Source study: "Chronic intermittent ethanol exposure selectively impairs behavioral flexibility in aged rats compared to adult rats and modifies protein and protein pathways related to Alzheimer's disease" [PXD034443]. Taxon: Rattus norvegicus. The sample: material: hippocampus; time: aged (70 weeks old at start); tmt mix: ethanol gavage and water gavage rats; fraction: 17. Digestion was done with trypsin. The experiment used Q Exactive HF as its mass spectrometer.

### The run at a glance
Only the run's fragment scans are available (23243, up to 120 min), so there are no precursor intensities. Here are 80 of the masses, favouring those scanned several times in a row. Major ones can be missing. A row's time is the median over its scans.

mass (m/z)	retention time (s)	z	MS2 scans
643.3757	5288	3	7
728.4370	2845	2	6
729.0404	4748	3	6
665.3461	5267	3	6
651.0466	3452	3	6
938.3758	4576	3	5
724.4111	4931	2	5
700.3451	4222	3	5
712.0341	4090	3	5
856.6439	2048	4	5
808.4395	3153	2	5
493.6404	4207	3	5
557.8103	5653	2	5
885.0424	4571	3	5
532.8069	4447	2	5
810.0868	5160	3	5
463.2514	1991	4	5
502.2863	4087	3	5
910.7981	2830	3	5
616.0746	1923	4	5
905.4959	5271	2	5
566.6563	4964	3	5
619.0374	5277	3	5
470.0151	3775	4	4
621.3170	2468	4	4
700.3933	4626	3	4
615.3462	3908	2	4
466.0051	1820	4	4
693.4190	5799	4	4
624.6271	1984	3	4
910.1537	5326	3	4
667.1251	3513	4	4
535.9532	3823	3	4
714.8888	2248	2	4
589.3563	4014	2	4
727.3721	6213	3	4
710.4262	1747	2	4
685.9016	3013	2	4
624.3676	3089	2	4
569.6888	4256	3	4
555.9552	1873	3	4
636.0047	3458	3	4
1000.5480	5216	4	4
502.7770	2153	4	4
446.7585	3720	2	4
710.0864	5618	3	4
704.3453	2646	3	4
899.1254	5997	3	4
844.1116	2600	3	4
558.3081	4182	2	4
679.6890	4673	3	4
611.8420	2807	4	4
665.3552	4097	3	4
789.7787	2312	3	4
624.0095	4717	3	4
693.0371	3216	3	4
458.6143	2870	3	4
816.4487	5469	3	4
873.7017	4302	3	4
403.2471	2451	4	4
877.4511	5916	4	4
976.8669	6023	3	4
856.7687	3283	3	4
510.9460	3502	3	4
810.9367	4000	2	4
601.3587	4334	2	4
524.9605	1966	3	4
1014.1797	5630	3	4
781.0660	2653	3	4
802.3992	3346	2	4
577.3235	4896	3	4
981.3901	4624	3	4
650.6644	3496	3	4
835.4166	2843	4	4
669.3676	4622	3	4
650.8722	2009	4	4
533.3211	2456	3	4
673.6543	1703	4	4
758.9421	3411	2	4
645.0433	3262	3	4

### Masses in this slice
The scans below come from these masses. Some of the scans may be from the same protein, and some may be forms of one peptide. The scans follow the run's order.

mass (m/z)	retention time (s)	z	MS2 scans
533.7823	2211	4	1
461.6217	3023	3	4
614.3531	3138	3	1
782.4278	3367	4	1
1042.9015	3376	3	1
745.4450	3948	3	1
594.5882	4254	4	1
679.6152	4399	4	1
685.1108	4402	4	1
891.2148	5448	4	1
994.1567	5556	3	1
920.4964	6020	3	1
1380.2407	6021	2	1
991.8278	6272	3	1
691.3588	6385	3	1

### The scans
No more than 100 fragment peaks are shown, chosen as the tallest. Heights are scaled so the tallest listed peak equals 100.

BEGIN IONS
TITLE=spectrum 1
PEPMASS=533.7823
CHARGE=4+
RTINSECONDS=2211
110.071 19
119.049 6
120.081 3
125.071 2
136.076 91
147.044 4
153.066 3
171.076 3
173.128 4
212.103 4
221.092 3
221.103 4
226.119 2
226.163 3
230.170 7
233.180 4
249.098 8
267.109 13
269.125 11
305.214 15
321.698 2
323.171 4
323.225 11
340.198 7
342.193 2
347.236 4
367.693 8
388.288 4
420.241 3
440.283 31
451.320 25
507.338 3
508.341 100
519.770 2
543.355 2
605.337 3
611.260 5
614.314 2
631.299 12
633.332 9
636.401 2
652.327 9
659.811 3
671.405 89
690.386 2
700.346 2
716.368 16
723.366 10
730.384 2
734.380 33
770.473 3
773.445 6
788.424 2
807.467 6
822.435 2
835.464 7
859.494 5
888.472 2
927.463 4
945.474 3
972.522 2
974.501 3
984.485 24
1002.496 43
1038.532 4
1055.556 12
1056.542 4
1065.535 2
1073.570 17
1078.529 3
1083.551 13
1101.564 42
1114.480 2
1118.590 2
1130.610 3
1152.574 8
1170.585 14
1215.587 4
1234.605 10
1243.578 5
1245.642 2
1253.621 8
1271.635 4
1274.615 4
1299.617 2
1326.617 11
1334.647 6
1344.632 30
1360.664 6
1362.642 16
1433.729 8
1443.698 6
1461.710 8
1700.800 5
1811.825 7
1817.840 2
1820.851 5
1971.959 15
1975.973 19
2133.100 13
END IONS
Top hit: (tmtpro)-EHYPNGVC(cam)TVYGK(tmtpro) (0.99)
Source protein: F-actin-capping protein subunit alpha-2 (Capza2, Q3T1K5)
Annotation:
451.320 → y_1
226.163 → y_1++
508.341 → y_2
671.405 → y_3
770.473 → y_4
1130.610 → y_7
734.380 → b_3
367.693 → b_3++
945.474 → b_5
1002.496 → b_6
1101.564 → b_7
631.299 → b_8++
1362.642 → b_9
1461.710 → b_10
716.368 → b_3-H2O
927.463 → b_5-H2O
984.485 → b_6-H2O
1083.551 → b_7-H2O
1243.578 → b_8-H2O
1344.632 → b_9-H2O
1443.698 → b_10-H2O
974.501 → a_6
1073.570 → a_7
1334.647 → a_9
212.103 → internal PN
221.092 → internal YG
269.125 → internal PNG
110.071 → imm(H)
136.076 → imm(Y)
305.214 → tag ion

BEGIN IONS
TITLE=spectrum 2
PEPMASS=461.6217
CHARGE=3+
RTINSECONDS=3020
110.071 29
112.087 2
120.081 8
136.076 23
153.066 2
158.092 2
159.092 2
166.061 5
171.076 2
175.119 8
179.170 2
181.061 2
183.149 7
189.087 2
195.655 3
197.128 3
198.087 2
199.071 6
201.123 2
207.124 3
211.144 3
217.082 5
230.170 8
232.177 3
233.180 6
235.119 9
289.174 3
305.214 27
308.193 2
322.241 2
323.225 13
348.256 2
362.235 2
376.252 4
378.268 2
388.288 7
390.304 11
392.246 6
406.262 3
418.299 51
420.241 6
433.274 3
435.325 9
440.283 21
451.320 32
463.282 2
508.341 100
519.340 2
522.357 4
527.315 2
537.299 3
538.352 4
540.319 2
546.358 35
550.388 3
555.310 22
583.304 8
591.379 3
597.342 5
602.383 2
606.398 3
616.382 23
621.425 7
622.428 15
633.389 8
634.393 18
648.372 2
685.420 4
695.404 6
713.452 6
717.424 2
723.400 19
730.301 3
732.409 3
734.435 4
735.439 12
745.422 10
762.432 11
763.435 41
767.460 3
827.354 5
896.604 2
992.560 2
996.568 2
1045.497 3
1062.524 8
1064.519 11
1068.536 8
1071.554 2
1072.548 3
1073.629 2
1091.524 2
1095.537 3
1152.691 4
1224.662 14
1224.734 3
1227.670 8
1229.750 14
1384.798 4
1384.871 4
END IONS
Top hit: (tmtpro)-LQSEIGK(tmtpro) (0.95)
Source protein: Calcium/calmodulin-dependent protein kinase kinase 1 (Camkk1, P97756)
Annotation:
451.320 → y_1
508.341 → y_2
621.425 → y_3
418.299 → b_1
546.358 → b_2
633.389 → b_3
762.432 → b_4
390.304 → a_1
734.435 → a_4
305.214 → tag ion

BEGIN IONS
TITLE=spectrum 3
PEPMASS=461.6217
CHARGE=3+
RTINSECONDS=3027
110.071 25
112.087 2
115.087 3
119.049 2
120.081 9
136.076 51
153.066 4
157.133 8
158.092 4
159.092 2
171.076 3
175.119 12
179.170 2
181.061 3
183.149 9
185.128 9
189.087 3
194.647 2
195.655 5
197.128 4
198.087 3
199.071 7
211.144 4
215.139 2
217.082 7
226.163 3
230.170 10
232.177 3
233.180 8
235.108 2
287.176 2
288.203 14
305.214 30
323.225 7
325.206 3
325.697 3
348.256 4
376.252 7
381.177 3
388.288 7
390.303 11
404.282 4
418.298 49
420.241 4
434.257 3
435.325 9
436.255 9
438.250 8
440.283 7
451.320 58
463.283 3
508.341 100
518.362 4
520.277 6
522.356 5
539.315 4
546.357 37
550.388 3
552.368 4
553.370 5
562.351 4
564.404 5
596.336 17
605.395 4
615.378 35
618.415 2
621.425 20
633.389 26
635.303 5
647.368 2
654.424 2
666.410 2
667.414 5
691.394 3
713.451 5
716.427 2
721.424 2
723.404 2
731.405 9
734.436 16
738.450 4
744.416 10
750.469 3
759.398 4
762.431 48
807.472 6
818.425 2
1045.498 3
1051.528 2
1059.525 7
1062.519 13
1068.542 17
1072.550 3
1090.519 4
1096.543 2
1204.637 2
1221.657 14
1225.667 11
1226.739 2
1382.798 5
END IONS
The same precursor as scan 2 and at about the same time. Shared peaks include scan 2's b_1, b_2, b_3, b_4, y_1, y_2 and y_3.
Top hit: (tmtpro)-LQSEIGK(tmtpro) (0.99)
Source protein: Calcium/calmodulin-dependent protein kinase kinase 1 (Camkk1, P97756)
Annotation:
451.320 → y_1
226.163 → y_1++
508.341 → y_2
621.425 → y_3
750.469 → y_4
418.298 → b_1
546.357 → b_2
633.389 → b_3
762.431 → b_4
615.378 → b_3-H2O
744.416 → b_4-H2O
390.303 → a_1
518.362 → a_2
605.395 → a_3
734.436 → a_4
189.087 → internal SE-CO
199.071 → internal SE-H2O
217.082 → internal SE
305.214 → tag ion

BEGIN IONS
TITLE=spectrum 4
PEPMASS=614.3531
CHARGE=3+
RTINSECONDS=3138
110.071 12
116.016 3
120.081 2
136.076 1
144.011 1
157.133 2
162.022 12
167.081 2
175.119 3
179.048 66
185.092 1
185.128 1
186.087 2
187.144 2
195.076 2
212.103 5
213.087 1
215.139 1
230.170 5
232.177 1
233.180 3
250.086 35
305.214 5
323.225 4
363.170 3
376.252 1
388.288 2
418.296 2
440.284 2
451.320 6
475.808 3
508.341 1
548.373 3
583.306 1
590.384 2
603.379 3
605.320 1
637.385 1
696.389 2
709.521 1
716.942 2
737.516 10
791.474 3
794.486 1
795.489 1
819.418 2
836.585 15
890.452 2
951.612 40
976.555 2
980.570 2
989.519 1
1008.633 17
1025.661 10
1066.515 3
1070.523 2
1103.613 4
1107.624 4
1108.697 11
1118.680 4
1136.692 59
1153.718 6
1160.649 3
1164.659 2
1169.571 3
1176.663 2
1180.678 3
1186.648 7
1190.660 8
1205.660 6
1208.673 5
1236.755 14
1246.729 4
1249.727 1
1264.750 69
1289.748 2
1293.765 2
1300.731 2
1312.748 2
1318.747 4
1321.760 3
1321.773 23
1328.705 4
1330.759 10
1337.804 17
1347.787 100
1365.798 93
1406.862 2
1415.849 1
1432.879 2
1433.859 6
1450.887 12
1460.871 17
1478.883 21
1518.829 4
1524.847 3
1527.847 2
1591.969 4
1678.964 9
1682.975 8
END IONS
Top hit: (tmtpro)-K(tmtpro)VDGQQTIIAC(cam) (0.99)
Source protein: F-actin-capping protein subunit alpha-2 (Capza2, Q3T1K5)
Annotation:
179.048 → y_1
250.086 → y_2
363.170 → y_3
737.516 → b_1
836.585 → b_2
951.612 → b_3
1008.633 → b_4
1136.692 → b_5
1264.750 → b_6
1365.798 → b_7
1478.883 → b_8
1591.969 → b_9
1118.680 → b_5-H2O
1246.729 → b_6-H2O
1347.787 → b_7-H2O
1460.871 → b_8-H2O
709.521 → a_1
1108.697 → a_5
1236.755 → a_6
1337.804 → a_7
1450.887 → a_8
157.133 → internal IA-CO
185.128 → internal IA
186.087 → internal GQ
187.144 → internal TI-CO
215.139 → internal TI
305.214 → tag ion

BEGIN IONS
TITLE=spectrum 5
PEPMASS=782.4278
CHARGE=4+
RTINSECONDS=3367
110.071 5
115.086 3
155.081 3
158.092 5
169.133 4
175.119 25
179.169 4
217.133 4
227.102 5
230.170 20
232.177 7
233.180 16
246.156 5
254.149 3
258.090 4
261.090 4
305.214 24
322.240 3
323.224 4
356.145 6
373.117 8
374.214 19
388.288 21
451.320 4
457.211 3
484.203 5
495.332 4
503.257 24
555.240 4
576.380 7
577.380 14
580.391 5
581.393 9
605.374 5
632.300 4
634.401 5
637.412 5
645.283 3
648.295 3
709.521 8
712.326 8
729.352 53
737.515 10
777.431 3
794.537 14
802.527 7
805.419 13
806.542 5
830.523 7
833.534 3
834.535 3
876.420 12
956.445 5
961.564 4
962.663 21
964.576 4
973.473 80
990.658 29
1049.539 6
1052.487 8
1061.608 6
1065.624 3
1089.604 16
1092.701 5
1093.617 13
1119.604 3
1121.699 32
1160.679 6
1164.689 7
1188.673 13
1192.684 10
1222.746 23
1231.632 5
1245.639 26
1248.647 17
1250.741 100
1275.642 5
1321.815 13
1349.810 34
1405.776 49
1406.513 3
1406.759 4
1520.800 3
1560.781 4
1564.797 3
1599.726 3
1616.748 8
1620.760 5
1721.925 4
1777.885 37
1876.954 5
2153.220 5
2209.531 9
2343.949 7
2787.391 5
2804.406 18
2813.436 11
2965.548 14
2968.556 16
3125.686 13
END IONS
Top hit: (tmtpro)-K(tmtpro)GPVMEVPC(cam)DK(tmtpro)PFPEEQAR (0.99)
Source protein: Calcium/calmodulin-dependent protein kinase kinase 1 (Camkk1, P97756)
Annotation:
175.119 → y_1
246.156 → y_2
374.214 → y_3
503.257 → y_4
632.300 → y_5
729.352 → y_6
876.420 → y_7
973.473 → y_8
1405.776 → y_9
1520.800 → y_10
1777.885 → y_12
1876.954 → y_13
737.515 → b_1
794.537 → b_2
990.658 → b_4
1121.699 → b_5
1250.741 → b_6
1349.810 → b_7
1721.925 → b_10
158.092 → y_1-NH3
712.326 → y_6-NH3
956.445 → y_8-NH3
709.521 → a_1
962.663 → a_4
1222.746 → a_6
1321.815 → a_7
155.081 → internal GP
227.102 → internal PE
254.149 → internal GPV
258.090 → internal PC(cam)
261.090 → internal ME
356.145 → internal PEE
373.117 → internal PC(cam)D
457.211 → internal PVME
484.203 → internal PEEQ
555.240 → internal PEEQA
805.419 → internal PC(cam)DK(tmtpro)
1049.539 → internal PC(cam)DK(tmtpro)PF
305.214 → tag ion

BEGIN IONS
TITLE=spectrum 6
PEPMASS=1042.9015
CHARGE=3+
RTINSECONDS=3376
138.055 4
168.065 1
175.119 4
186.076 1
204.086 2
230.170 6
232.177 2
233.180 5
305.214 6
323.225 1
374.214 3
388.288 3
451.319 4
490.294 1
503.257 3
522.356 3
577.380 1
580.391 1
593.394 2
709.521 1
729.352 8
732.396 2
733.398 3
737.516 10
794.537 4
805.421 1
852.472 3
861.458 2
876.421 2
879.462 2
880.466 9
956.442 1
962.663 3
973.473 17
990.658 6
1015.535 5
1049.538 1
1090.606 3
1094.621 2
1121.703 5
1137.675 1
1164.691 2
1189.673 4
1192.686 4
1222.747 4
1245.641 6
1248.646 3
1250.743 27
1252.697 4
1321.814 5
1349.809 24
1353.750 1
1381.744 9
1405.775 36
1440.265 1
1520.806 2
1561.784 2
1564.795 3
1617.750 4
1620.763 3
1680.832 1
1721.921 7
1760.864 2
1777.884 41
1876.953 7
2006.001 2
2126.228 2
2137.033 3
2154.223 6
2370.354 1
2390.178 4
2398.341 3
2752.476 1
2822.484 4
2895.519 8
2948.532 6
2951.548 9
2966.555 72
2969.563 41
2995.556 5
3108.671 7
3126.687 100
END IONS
Same neutral mass as scan 5, at another charge and at about the same time. The peaks in common include scan 5's y_4, y_6, y_7, y_8, y_9, y_10, y_12 and y_13.
Top hit: (tmtpro)-K(tmtpro)GPVMEVPC(cam)DK(tmtpro)PFPEEQAR (0.99)
Source protein: Calcium/calmodulin-dependent protein kinase kinase 1 (Camkk1, P97756)
Annotation:
175.119 → y_1
374.214 → y_3
503.257 → y_4
729.352 → y_6
876.421 → y_7
973.473 → y_8
1405.775 → y_9
1520.806 → y_10
1680.832 → y_11
1777.884 → y_12
1876.953 → y_13
2006.001 → y_14
2137.033 → y_15
2390.178 → y_18
737.516 → b_1
794.537 → b_2
990.658 → b_4
1121.703 → b_5
1250.743 → b_6
1349.809 → b_7
1721.921 → b_10
861.458 → b_10++
2154.223 → b_11
2398.341 → b_13
956.442 → y_8-NH3
1760.864 → y_12-NH3
709.521 → a_1
962.663 → a_4
1222.747 → a_6
1321.814 → a_7
2126.228 → a_11
2370.354 → a_13
3126.687 → parent
805.421 → internal PC(cam)DK(tmtpro)
1049.538 → internal PC(cam)DK(tmtpro)PF
305.214 → tag ion

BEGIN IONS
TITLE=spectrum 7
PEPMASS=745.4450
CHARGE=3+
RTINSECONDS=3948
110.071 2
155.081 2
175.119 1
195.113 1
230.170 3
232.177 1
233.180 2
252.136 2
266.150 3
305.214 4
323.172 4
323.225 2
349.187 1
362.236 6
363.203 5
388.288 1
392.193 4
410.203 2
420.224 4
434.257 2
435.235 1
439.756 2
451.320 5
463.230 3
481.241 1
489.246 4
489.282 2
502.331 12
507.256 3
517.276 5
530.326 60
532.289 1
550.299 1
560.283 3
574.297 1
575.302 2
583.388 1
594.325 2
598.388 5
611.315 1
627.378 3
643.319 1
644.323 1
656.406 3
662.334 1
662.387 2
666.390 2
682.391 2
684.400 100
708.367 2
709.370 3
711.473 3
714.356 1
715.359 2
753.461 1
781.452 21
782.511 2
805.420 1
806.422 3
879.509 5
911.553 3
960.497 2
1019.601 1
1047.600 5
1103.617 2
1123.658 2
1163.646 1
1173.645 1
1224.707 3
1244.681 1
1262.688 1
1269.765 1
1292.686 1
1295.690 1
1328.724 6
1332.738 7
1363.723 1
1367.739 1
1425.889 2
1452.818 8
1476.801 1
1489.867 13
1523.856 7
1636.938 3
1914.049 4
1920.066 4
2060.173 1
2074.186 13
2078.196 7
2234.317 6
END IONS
Top hit: (tmtpro)-EK(tmtpro)QETVEALFK(tmtpro) (0.90)
Source protein: DOP1 leucine zipper like protein B (Dop1b, A0ABK0LFK5)
Annotation:
451.320 → y_1
598.388 → y_2
711.473 → y_3
782.511 → y_4
911.553 → y_5
434.257 → b_1
1123.658 → b_4
1224.707 → b_5
662.387 → b_6++
1452.818 → b_7
1523.856 → b_8
1636.938 → b_9
2234.317 → parent
305.214 → tag ion

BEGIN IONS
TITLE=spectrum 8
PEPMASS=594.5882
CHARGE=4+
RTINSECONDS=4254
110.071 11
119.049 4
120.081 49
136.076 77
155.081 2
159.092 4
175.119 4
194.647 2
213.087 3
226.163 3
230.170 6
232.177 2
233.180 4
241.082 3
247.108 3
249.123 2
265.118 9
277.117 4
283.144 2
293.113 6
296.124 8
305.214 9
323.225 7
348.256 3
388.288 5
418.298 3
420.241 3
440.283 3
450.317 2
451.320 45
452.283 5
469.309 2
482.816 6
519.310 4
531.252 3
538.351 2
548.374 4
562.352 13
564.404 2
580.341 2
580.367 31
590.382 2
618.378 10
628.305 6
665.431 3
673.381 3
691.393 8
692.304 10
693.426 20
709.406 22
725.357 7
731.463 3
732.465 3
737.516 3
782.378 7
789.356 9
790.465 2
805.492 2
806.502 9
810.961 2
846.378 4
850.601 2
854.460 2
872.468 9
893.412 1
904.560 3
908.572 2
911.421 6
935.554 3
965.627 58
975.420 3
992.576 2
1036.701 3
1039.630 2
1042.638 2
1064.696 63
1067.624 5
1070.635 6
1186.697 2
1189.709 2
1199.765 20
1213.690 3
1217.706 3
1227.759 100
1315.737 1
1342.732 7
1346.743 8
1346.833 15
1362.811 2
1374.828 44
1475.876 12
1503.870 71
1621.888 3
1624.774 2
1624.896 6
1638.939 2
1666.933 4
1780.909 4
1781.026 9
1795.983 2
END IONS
Top hit: (tmtpro)-K(tmtpro)LDVYFEYEEK(tmtpro) (0.99)
Source protein: Sec1 family domain-containing protein 1 (Scfd1, Q62991)
Annotation:
451.320 → y_1
226.163 → y_1++
580.367 → y_2
709.406 → y_3
872.468 → y_4
737.516 → b_1
850.601 → b_2
965.627 → b_3
1064.696 → b_4
1227.759 → b_5
1374.828 → b_6
1503.870 → b_7
1666.933 → b_8
1795.983 → b_9
562.352 → y_2-H2O
691.393 → y_3-H2O
854.460 → y_4-H2O
1036.701 → a_4
1199.765 → a_5
1346.833 → a_6
1475.876 → a_7
1638.939 → a_8
249.123 → internal FE-CO
265.118 → internal EY-CO
277.117 → internal FE
293.113 → internal EY
120.081 → imm(F)
136.076 → imm(Y)
305.214 → tag ion
Another precursor seems to contribute: (tmtpro)-FQLLEGPPESM(ox)GR [z=3] - y_1 175.119, b_2 580.341, y_6 692.304, b_3 693.426, y_7 789.356, y_8 846.378, b_5 935.554, y_9 975.420, b_6 992.576

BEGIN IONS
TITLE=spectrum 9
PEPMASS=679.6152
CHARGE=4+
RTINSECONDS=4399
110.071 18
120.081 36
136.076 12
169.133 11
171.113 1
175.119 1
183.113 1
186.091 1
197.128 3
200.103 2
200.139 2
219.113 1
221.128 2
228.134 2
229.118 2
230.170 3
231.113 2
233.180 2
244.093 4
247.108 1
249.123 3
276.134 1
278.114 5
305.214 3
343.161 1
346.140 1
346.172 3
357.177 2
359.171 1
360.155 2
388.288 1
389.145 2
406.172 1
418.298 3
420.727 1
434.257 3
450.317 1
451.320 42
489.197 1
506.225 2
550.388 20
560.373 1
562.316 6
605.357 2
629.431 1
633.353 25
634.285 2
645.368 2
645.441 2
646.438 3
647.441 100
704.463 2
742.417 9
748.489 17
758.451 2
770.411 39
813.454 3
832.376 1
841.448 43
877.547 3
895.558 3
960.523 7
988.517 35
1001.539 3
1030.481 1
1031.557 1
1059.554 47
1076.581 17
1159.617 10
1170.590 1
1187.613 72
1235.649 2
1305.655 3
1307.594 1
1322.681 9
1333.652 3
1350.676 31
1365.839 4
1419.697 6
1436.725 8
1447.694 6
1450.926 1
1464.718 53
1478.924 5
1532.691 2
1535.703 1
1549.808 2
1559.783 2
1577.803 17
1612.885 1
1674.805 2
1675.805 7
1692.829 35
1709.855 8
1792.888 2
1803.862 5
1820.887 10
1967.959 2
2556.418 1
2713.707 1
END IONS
Top hit: (tmtpro)-EGAAHAFAQYNLDQFTPVK(tmtpro) (0.99)
Source protein: F-actin-capping protein subunit alpha-2 (Capza2, Q3T1K5)
Annotation:
451.320 → y_1
550.388 → y_2
647.441 → y_3
748.489 → y_4
895.558 → y_5
434.257 → b_1
562.316 → b_3
633.353 → b_4
770.411 → b_5
841.448 → b_6
988.517 → b_7
1059.554 → b_8
1187.613 → b_9
1350.676 → b_10
1464.718 → b_11
1577.803 → b_12
1692.829 → b_13
1820.887 → b_14
1967.959 → b_15
629.431 → y_3-H2O
877.547 → y_5-H2O
1170.590 → b_9-NH3
1333.652 → b_10-NH3
1447.694 → b_11-NH3
1559.783 → b_12-H2O
1674.805 → b_13-H2O
1675.805 → b_13-NH3
1803.862 → b_14-NH3
605.357 → a_4
742.417 → a_5
813.454 → a_6
960.523 → a_7
1031.557 → a_8
1159.617 → a_9
1322.681 → a_10
1436.725 → a_11
1549.808 → a_12
1792.888 → a_14
169.133 → internal PV-CO
197.128 → internal PV
200.103 → internal AQ
200.139 → internal NL-CO
219.113 → internal AF
221.128 → internal FT-CO
228.134 → internal NL
229.118 → internal LD
231.113 → internal FT-H2O
244.093 → internal DQ
249.123 → internal FT
276.134 → internal QF
278.114 → internal YN
343.161 → internal NLD
357.177 → internal LDQ
406.172 → internal QYN
506.225 → internal YNLD
110.071 → imm(H)
120.081 → imm(F)
136.076 → imm(Y)
305.214 → tag ion

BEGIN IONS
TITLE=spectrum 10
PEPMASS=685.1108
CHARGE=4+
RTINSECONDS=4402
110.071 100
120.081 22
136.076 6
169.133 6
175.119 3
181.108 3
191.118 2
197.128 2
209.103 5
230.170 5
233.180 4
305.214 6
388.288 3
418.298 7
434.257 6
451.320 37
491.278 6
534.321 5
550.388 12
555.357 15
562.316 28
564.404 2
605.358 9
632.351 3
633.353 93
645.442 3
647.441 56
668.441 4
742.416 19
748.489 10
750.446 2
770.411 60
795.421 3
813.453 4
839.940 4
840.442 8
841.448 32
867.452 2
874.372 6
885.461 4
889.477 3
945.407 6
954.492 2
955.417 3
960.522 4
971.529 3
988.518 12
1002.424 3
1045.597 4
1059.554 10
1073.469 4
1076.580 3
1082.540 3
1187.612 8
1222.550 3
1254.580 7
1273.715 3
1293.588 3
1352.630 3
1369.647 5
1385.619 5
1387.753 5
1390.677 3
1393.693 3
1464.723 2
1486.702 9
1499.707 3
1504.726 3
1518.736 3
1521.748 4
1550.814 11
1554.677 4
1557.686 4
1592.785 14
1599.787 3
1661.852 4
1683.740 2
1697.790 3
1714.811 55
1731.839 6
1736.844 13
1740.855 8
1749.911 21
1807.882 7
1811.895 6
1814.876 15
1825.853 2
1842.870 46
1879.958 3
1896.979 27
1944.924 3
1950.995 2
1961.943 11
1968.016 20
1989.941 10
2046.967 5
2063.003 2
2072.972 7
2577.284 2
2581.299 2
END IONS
Compared with scan 9, this peptide measures about 21.98 Da heavier. Shared peaks include that scan's b_7, b_8, b_9, b_11, y_1, y_2, y_3 and y_4. Shifted by that mass: scan 9's b_13 to 1714.811, b_14 to 1842.870, b_15 to 1989.941.
Top hit: (tmtpro)-EGAAHAFAQYNLDQFTPVK(tmtpro), carrying a sodium ion in place of a proton (+21.982 Da) at an undetermined site (0.90)
Source protein: F-actin-capping protein subunit alpha-2 (Capza2, Q3T1K5)
Annotation:
451.320 → y_1
550.388 → y_2
647.441 → y_3
748.489 → y_4
1273.715 → y_8
1387.753 → y_9
1550.814 → y_10
839.940 → y_11++
1749.911 → y_12
1896.979 → y_13
1968.016 → y_14
434.257 → b_1
491.278 → b_2
562.316 → b_3
633.353 → b_4
770.411 → b_5
841.448 → b_6
988.518 → b_7
1059.554 → b_8
1187.612 → b_9
1464.723 → b_11
1714.811 → b_13
1842.870 → b_14
1989.941 → b_15
1661.852 → y_11-NH3
1879.958 → y_13-NH3
1950.995 → y_14-NH3
1697.790 → b_13-NH3
1825.853 → b_14-NH3
2072.972 → b_16-H2O
534.321 → a_3
605.358 → a_4
742.416 → a_5
813.453 → a_6
960.522 → a_7
1814.876 → a_14
1961.943 → a_15
169.133 → internal PV-CO
181.108 → internal AH-CO
197.128 → internal PV
209.103 → internal AH
110.071 → imm(H)
120.081 → imm(F)
136.076 → imm(Y)
305.214 → tag ion
840.442 → y_11++ iso1

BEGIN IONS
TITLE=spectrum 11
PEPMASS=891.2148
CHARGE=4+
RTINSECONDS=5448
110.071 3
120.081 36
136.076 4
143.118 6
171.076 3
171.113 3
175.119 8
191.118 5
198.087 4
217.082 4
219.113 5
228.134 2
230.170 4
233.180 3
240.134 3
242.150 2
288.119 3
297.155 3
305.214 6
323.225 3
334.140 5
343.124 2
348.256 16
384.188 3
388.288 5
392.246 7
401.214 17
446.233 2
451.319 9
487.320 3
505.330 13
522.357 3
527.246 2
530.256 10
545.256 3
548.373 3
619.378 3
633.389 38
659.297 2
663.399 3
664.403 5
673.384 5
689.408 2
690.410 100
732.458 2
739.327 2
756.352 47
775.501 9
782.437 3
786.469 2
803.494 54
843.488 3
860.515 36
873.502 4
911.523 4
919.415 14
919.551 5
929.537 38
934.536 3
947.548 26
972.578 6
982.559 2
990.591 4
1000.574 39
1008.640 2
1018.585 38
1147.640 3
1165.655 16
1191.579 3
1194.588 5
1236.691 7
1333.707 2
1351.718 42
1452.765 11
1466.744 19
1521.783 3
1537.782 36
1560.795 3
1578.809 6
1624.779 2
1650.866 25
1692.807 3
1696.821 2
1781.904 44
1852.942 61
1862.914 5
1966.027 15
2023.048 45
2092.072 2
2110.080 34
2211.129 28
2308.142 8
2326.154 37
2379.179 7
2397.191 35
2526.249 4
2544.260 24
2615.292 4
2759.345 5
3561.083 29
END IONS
Top hit: (tmtpro)-SLQGLGSAFADTSGIAMIADK(tmtpro)YPEEPER (0.99)
Source protein: Vesicular acetylcholine transporter (Slc18a3, Q62666)
Annotation:
175.119 → y_1
401.214 → y_3
530.256 → y_4
659.297 → y_5
756.352 → y_6
919.415 → y_7
1466.744 → y_9
1537.782 → y_10
1650.866 → y_11
1781.904 → y_12
1852.942 → y_13
1966.027 → y_14
2023.048 → y_15
2110.080 → y_16
2326.154 → y_18
2397.191 → y_19
2544.260 → y_20
2615.292 → y_21
2759.345 → y_23
392.246 → b_1
505.330 → b_2
633.389 → b_3
690.410 → b_4
803.494 → b_5
860.515 → b_6
947.548 → b_7
1018.585 → b_8
1165.655 → b_9
1236.691 → b_10
1351.718 → b_11
1452.765 → b_12
2211.129 → b_20
384.188 → y_3-NH3
739.327 → y_6-NH3
2092.072 → y_16-H2O
2308.142 → y_18-H2O
2379.179 → y_19-H2O
2526.249 → y_20-H2O
487.320 → b_2-H2O
673.384 → b_4-NH3
786.469 → b_5-NH3
843.488 → b_6-NH3
929.537 → b_7-H2O
1000.574 → b_8-H2O
1147.640 → b_9-H2O
1333.707 → b_11-H2O
1521.783 → b_13-H2O
1578.809 → b_14-H2O
775.501 → a_5
919.551 → a_7
990.591 → a_8
143.118 → internal GL-CO
171.113 → internal GL
191.118 → internal AF-CO
217.082 → internal DT
219.113 → internal AF
228.134 → internal GLG
242.150 → internal LQ
288.119 → internal ADT
334.140 → internal FAD
619.378 → internal ADK(tmtpro)
732.458 → internal IADK(tmtpro)
782.437 → internal ADK(tmtpro)Y
120.081 → imm(F)
136.076 → imm(Y)
305.214 → tag ion

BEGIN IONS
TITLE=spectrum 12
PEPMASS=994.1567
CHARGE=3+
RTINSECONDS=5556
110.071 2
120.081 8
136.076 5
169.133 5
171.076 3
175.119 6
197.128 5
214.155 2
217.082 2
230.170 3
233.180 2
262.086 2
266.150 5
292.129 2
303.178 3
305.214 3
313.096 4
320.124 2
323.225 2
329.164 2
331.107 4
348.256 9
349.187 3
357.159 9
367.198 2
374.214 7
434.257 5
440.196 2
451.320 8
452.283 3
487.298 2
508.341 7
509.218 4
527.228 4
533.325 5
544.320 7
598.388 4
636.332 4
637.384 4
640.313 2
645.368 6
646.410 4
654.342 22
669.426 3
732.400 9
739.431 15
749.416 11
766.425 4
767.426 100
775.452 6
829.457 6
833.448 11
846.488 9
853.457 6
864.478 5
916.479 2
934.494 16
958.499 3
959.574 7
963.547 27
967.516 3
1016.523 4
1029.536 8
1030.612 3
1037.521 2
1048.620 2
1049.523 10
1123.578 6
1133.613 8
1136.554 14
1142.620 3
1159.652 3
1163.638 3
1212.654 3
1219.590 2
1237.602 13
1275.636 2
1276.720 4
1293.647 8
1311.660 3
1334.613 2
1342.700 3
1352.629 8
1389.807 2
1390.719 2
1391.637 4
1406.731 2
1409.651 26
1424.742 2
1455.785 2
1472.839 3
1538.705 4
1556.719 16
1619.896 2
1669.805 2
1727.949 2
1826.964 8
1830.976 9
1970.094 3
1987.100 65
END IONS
Top hit: (tmtpro)-FDSIPVC(cam)TSLFGDTSDTTSTGLAQR (0.99)
Source protein: Psmg4 protein (Psmg4, B2RZB8)
Annotation:
175.119 → y_1
303.178 → y_2
374.214 → y_3
487.298 → y_4
544.320 → y_5
645.368 → y_6
732.400 → y_7
833.448 → y_8
934.494 → y_9
1049.523 → y_10
1136.554 → y_11
1237.602 → y_12
1352.629 → y_13
1409.651 → y_14
1556.719 → y_15
1669.805 → y_16
452.283 → b_1
654.342 → b_3
767.426 → b_4
864.478 → b_5
963.547 → b_6
1123.578 → b_7
1311.660 → b_9
1424.742 → b_10
916.479 → y_9-H2O
1219.590 → y_12-H2O
1334.613 → y_13-H2O
1391.637 → y_14-H2O
1538.705 → y_15-H2O
636.332 → b_3-H2O
749.416 → b_4-H2O
1293.647 → b_9-H2O
1406.731 → b_10-H2O
739.431 → a_4
169.133 → internal PV-CO
197.128 → internal PV
217.082 → internal DT
262.086 → internal C(cam)T
320.124 → internal FGD
357.159 → internal PVC(cam)
120.081 → imm(F)
305.214 → tag ion

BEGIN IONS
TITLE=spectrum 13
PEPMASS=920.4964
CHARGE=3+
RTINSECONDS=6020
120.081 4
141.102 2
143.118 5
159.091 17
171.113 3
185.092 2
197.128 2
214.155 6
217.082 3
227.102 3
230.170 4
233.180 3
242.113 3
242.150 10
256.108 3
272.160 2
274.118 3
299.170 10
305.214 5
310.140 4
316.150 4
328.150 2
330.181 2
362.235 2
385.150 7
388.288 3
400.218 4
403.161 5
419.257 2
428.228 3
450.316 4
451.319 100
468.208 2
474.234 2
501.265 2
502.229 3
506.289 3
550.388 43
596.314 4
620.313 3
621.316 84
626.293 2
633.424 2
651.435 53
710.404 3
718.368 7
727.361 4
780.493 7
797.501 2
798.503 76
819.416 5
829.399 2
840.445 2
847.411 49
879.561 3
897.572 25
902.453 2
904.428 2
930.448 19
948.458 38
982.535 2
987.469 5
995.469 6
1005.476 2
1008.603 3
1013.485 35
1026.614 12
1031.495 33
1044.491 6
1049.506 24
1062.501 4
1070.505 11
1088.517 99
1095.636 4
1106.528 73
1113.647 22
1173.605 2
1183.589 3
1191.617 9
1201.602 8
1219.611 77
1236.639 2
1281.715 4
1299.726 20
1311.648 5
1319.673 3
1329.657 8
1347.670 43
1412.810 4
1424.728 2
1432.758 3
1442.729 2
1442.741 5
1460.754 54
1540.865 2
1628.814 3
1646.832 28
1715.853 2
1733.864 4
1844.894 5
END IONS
Top hit: (tmtpro)-GGSDPETTGIQIWSEVFTVK(tmtpro) (0.99)
Source protein: Atlastin-3 (Atl3, Q0ZHH6)
Annotation:
451.319 → y_1
550.388 → y_2
651.435 → y_3
798.503 → y_4
897.572 → y_5
1026.614 → y_6
1113.647 → y_7
1299.726 → y_8
1412.810 → y_9
1540.865 → y_10
362.235 → b_1
419.257 → b_2
506.289 → b_3
621.316 → b_4
718.368 → b_5
847.411 → b_6
948.458 → b_7
1049.506 → b_8
1106.528 → b_9
1219.611 → b_10
1347.670 → b_11
1460.754 → b_12
1646.832 → b_13
1733.864 → b_14
633.424 → y_3-H2O
780.493 → y_4-H2O
879.561 → y_5-H2O
1008.603 → y_6-H2O
1095.636 → y_7-H2O
1281.715 → y_8-H2O
829.399 → b_6-H2O
930.448 → b_7-H2O
1031.495 → b_8-H2O
1088.517 → b_9-H2O
1201.602 → b_10-H2O
1329.657 → b_11-H2O
1442.741 → b_12-H2O
1628.814 → b_13-H2O
1715.853 → b_14-H2O
1844.894 → b_15-H2O
819.416 → a_6
1191.617 → a_10
1319.673 → a_11
1432.758 → a_12
143.118 → internal GI-CO
171.113 → internal GI
214.155 → internal IQ-CO
217.082 → internal SE
227.102 → internal PE
242.150 → internal IQ
256.108 → internal WS-H2O
272.160 → internal TGI
274.118 → internal WS
299.170 → internal GIQ
310.140 → internal PET-H2O
316.150 → internal SEV
328.150 → internal PET
385.150 → internal WSE-H2O
400.218 → internal TGIQ
403.161 → internal WSE
428.228 → internal QIW
502.229 → internal WSEV
120.081 → imm(F)
159.091 → imm(W)
305.214 → tag ion

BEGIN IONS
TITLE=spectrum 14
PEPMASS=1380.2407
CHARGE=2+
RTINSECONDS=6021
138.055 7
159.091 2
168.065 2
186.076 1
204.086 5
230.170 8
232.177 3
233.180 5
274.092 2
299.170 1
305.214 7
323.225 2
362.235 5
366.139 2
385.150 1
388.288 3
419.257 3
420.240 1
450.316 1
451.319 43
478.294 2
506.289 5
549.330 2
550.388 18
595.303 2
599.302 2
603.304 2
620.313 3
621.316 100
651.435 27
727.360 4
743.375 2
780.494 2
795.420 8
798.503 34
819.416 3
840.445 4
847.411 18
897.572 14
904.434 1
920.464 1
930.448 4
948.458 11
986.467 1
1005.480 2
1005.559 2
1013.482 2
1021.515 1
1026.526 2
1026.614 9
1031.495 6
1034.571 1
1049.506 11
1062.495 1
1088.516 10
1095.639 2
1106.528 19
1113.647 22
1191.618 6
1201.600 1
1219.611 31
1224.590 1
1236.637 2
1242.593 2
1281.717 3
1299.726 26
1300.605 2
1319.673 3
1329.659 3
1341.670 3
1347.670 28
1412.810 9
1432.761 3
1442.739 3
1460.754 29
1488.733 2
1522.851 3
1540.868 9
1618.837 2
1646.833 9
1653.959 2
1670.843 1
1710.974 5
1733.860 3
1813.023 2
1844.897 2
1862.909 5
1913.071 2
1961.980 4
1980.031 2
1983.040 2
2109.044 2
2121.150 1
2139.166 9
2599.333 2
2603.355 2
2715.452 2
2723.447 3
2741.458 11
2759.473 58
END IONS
Same neutral mass as scan 13, at another charge and at about the same time. Recurring here: that scan's y_3, y_4, y_5, y_6, y_7, y_8, y_9 and y_10.
Top hit: (tmtpro)-GGSDPETTGIQIWSEVFTVK(tmtpro) (0.99)
Source protein: Atlastin-3 (Atl3, Q0ZHH6)
Annotation:
451.319 → y_1
550.388 → y_2
651.435 → y_3
798.503 → y_4
897.572 → y_5
1026.614 → y_6
1113.647 → y_7
1299.726 → y_8
1412.810 → y_9
1540.868 → y_10
1653.959 → y_11
1710.974 → y_12
1913.071 → y_14
2139.166 → y_16
362.235 → b_1
419.257 → b_2
506.289 → b_3
621.316 → b_4
847.411 → b_6
948.458 → b_7
1049.506 → b_8
1106.528 → b_9
1219.611 → b_10
1347.670 → b_11
1460.754 → b_12
1646.833 → b_13
1733.860 → b_14
1862.909 → b_15
1961.980 → b_16
2109.044 → b_17
780.494 → y_4-H2O
1095.639 → y_7-H2O
1281.717 → y_8-H2O
1522.851 → y_10-H2O
2121.150 → y_16-H2O
603.304 → b_4-H2O
930.448 → b_7-H2O
1031.495 → b_8-H2O
1088.516 → b_9-H2O
1201.600 → b_10-H2O
1329.659 → b_11-H2O
1442.739 → b_12-H2O
1844.897 → b_15-H2O
478.294 → a_3
819.416 → a_6
920.464 → a_7
1021.515 → a_8
1191.618 → a_10
1319.673 → a_11
1432.761 → a_12
1618.837 → a_13
2759.473 → parent
299.170 → internal GIQ
599.302 → internal PETTGI
159.091 → imm(W)
305.214 → tag ion

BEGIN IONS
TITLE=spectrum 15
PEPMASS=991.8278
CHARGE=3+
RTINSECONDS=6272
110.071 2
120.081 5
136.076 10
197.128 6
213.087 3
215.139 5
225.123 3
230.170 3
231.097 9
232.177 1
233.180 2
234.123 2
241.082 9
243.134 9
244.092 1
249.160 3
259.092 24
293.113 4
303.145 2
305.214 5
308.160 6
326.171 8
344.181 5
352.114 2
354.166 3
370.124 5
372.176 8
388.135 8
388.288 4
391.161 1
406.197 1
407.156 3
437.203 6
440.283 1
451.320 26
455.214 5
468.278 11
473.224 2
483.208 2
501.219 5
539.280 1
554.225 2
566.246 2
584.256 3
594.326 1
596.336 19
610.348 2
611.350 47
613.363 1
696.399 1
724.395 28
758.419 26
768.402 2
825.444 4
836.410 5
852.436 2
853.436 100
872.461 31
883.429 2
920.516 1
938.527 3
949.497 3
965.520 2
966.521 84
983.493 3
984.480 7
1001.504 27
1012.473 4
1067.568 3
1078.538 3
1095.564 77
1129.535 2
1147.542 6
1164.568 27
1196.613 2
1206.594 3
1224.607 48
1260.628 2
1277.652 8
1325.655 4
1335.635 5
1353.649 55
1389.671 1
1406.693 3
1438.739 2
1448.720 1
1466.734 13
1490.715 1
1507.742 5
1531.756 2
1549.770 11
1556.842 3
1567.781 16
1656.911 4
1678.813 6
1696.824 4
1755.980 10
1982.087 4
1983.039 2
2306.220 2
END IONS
Top hit: (tmtpro)-YQQELEEEITELYENFC(cam)K(tmtpro) (0.99)
Source protein: Atlastin-3 (Atl3, Q0ZHH6)
Annotation:
451.320 → y_1
611.350 → y_2
758.419 → y_3
872.461 → y_4
1001.504 → y_5
1164.568 → y_6
1277.652 → y_7
1406.693 → y_8
1507.742 → y_9
468.278 → b_1
596.336 → b_2
724.395 → b_3
853.436 → b_4
966.521 → b_5
1095.564 → b_6
1224.607 → b_7
1353.649 → b_8
1466.734 → b_9
1567.781 → b_10
1696.824 → b_11
594.326 → y_2-NH3
983.493 → y_5-H2O
984.480 → y_5-NH3
1147.542 → y_6-NH3
1260.628 → y_7-NH3
1389.671 → y_8-NH3
1490.715 → y_9-NH3
836.410 → b_4-NH3
949.497 → b_5-NH3
1078.538 → b_6-NH3
1206.594 → b_7-H2O
1335.635 → b_8-H2O
1448.720 → b_9-H2O
1549.770 → b_10-H2O
1678.813 → b_11-H2O
440.283 → a_1
696.399 → a_3
825.444 → a_4
938.527 → a_5
1067.568 → a_6
1196.613 → a_7
1325.655 → a_8
1438.739 → a_9
197.128 → internal IT-H2O
213.087 → internal TE-H2O
215.139 → internal IT
225.123 → internal EL-H2O
231.097 → internal TE
241.082 → internal EE-H2O
243.134 → internal EL
244.092 → internal EN
259.092 → internal EE
293.113 → internal YE
326.171 → internal EIT-H2O
344.181 → internal EIT
354.166 → internal ELE-H2O
370.124 → internal EEE-H2O
372.176 → internal ELE
388.135 → internal EEE
391.161 → internal ENF
406.197 → internal ELY
407.156 → internal YEN
473.224 → internal EEIT
501.219 → internal ELEE
554.225 → internal YENF
120.081 → imm(F)
136.076 → imm(Y)
305.214 → tag ion

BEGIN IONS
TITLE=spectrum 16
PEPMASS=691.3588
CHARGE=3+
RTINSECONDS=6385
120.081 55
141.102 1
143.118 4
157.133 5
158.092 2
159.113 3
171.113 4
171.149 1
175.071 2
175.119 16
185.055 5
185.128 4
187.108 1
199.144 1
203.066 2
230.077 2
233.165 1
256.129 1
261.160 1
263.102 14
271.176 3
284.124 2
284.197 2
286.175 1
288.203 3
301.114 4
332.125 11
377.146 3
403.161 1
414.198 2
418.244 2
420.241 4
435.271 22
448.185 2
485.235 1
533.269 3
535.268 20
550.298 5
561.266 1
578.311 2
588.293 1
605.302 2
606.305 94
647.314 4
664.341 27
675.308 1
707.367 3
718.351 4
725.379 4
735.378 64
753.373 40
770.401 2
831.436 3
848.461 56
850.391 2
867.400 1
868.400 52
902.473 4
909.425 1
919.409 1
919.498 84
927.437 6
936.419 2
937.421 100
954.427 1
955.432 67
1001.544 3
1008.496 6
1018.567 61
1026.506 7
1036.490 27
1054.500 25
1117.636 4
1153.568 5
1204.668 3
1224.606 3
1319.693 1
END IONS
Top hit: (tmtpro)-DDAFDSVVALANDFLR (0.99)
Source protein: Palmitoyl thioesterase CPT1C (Cpt1c, F1LN46)
Annotation:
175.119 → y_1
288.203 → y_2
435.271 → y_3
550.298 → y_4
664.341 → y_5
735.378 → y_6
848.461 → y_7
919.498 → y_8
1018.567 → y_9
1117.636 → y_10
1204.668 → y_11
1319.693 → y_12
420.241 → b_1
535.268 → b_2
606.305 → b_3
753.373 → b_4
868.400 → b_5
955.432 → b_6
1054.500 → b_7
1153.568 → b_8
1224.606 → b_9
158.092 → y_1-NH3
271.176 → y_2-NH3
418.244 → y_3-NH3
533.269 → y_4-NH3
647.314 → y_5-NH3
718.351 → y_6-NH3
831.436 → y_7-NH3
902.473 → y_8-NH3
1001.544 → y_9-NH3
725.379 → y_13-NH3++
588.293 → b_3-H2O
850.391 → b_5-H2O
937.421 → b_6-H2O
1036.490 → b_7-H2O
578.311 → a_3
927.437 → a_6
1026.506 → a_7
143.118 → internal VA-CO
157.133 → internal AL-CO
159.113 → internal SV-CO
171.113 → internal VA
171.149 → internal VV-CO
175.071 → internal DS-CO
185.055 → internal DS-H2O
185.128 → internal AL
187.108 → internal SV
199.144 → internal VV
203.066 → internal DS
230.077 → internal ND
233.165 → internal FL-CO
261.160 → internal FL
263.102 → internal FD
284.197 → internal VAL
286.175 → internal SVV
301.114 → internal AND
377.146 → internal NDF
414.198 → internal LAND
448.185 → internal ANDF
120.081 → imm(F)

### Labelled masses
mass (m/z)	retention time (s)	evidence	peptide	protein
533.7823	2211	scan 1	(tmtpro)-EHYPNGVC(cam)TVYGK(tmtpro)	Capza2
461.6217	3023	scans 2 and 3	(tmtpro)-LQSEIGK(tmtpro)	Camkk1
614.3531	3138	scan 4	(tmtpro)-K(tmtpro)VDGQQTIIAC(cam)	Capza2
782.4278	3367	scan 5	(tmtpro)-K(tmtpro)GPVMEVPC(cam)DK(tmtpro)PFPEEQAR	Camkk1
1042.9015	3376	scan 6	(tmtpro)-K(tmtpro)GPVMEVPC(cam)DK(tmtpro)PFPEEQAR	Camkk1
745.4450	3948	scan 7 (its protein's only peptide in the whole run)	(tmtpro)-EK(tmtpro)QETVEALFK(tmtpro)	Dop1b (rests on one peptide)
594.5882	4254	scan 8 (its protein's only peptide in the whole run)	(tmtpro)-K(tmtpro)LDVYFEYEEK(tmtpro)	Scfd1 (rests on one peptide)
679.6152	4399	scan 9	(tmtpro)-EGAAHAFAQYNLDQFTPVK(tmtpro)	Capza2
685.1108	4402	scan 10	(tmtpro)-EGAAHAFAQYNLDQFTPVK(tmtpro) and a sodium ion in place of a proton (+21.982 Da), position not fixed by the fragments	Capza2
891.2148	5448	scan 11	(tmtpro)-SLQGLGSAFADTSGIAMIADK(tmtpro)YPEEPER	Slc18a3
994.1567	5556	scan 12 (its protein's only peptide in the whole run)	(tmtpro)-FDSIPVC(cam)TSLFGDTSDTTSTGLAQR	Psmg4 (rests on one peptide)
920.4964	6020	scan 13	(tmtpro)-GGSDPETTGIQIWSEVFTVK(tmtpro)	Atl3
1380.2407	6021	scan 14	(tmtpro)-GGSDPETTGIQIWSEVFTVK(tmtpro)	Atl3
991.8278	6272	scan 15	(tmtpro)-YQQELEEEITELYENFC(cam)K(tmtpro)	Atl3
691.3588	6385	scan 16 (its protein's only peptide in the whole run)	(tmtpro)-DDAFDSVVALANDFLR	Cpt1c (rests on one peptide)

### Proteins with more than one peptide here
- Scans 1, 4, 9 and 10: 3 peptides of F-actin-capping protein subunit alpha-2 (Capza2, Q3T1K5). These scans cover residues 48-66 and 134-157 of its 286 residues.
- Scans 2, 3, 5 and 6: 2 peptides of Calcium/calmodulin-dependent protein kinase kinase 1 (Camkk1, P97756). These scans cover residues 130-136 and 235-253 of its 505 residues.
- Scans 13, 14 and 15: 2 peptides of Atlastin-3 (Atl3, Q0ZHH6). These scans cover residues 110-129 and 413-430 of its 541 residues.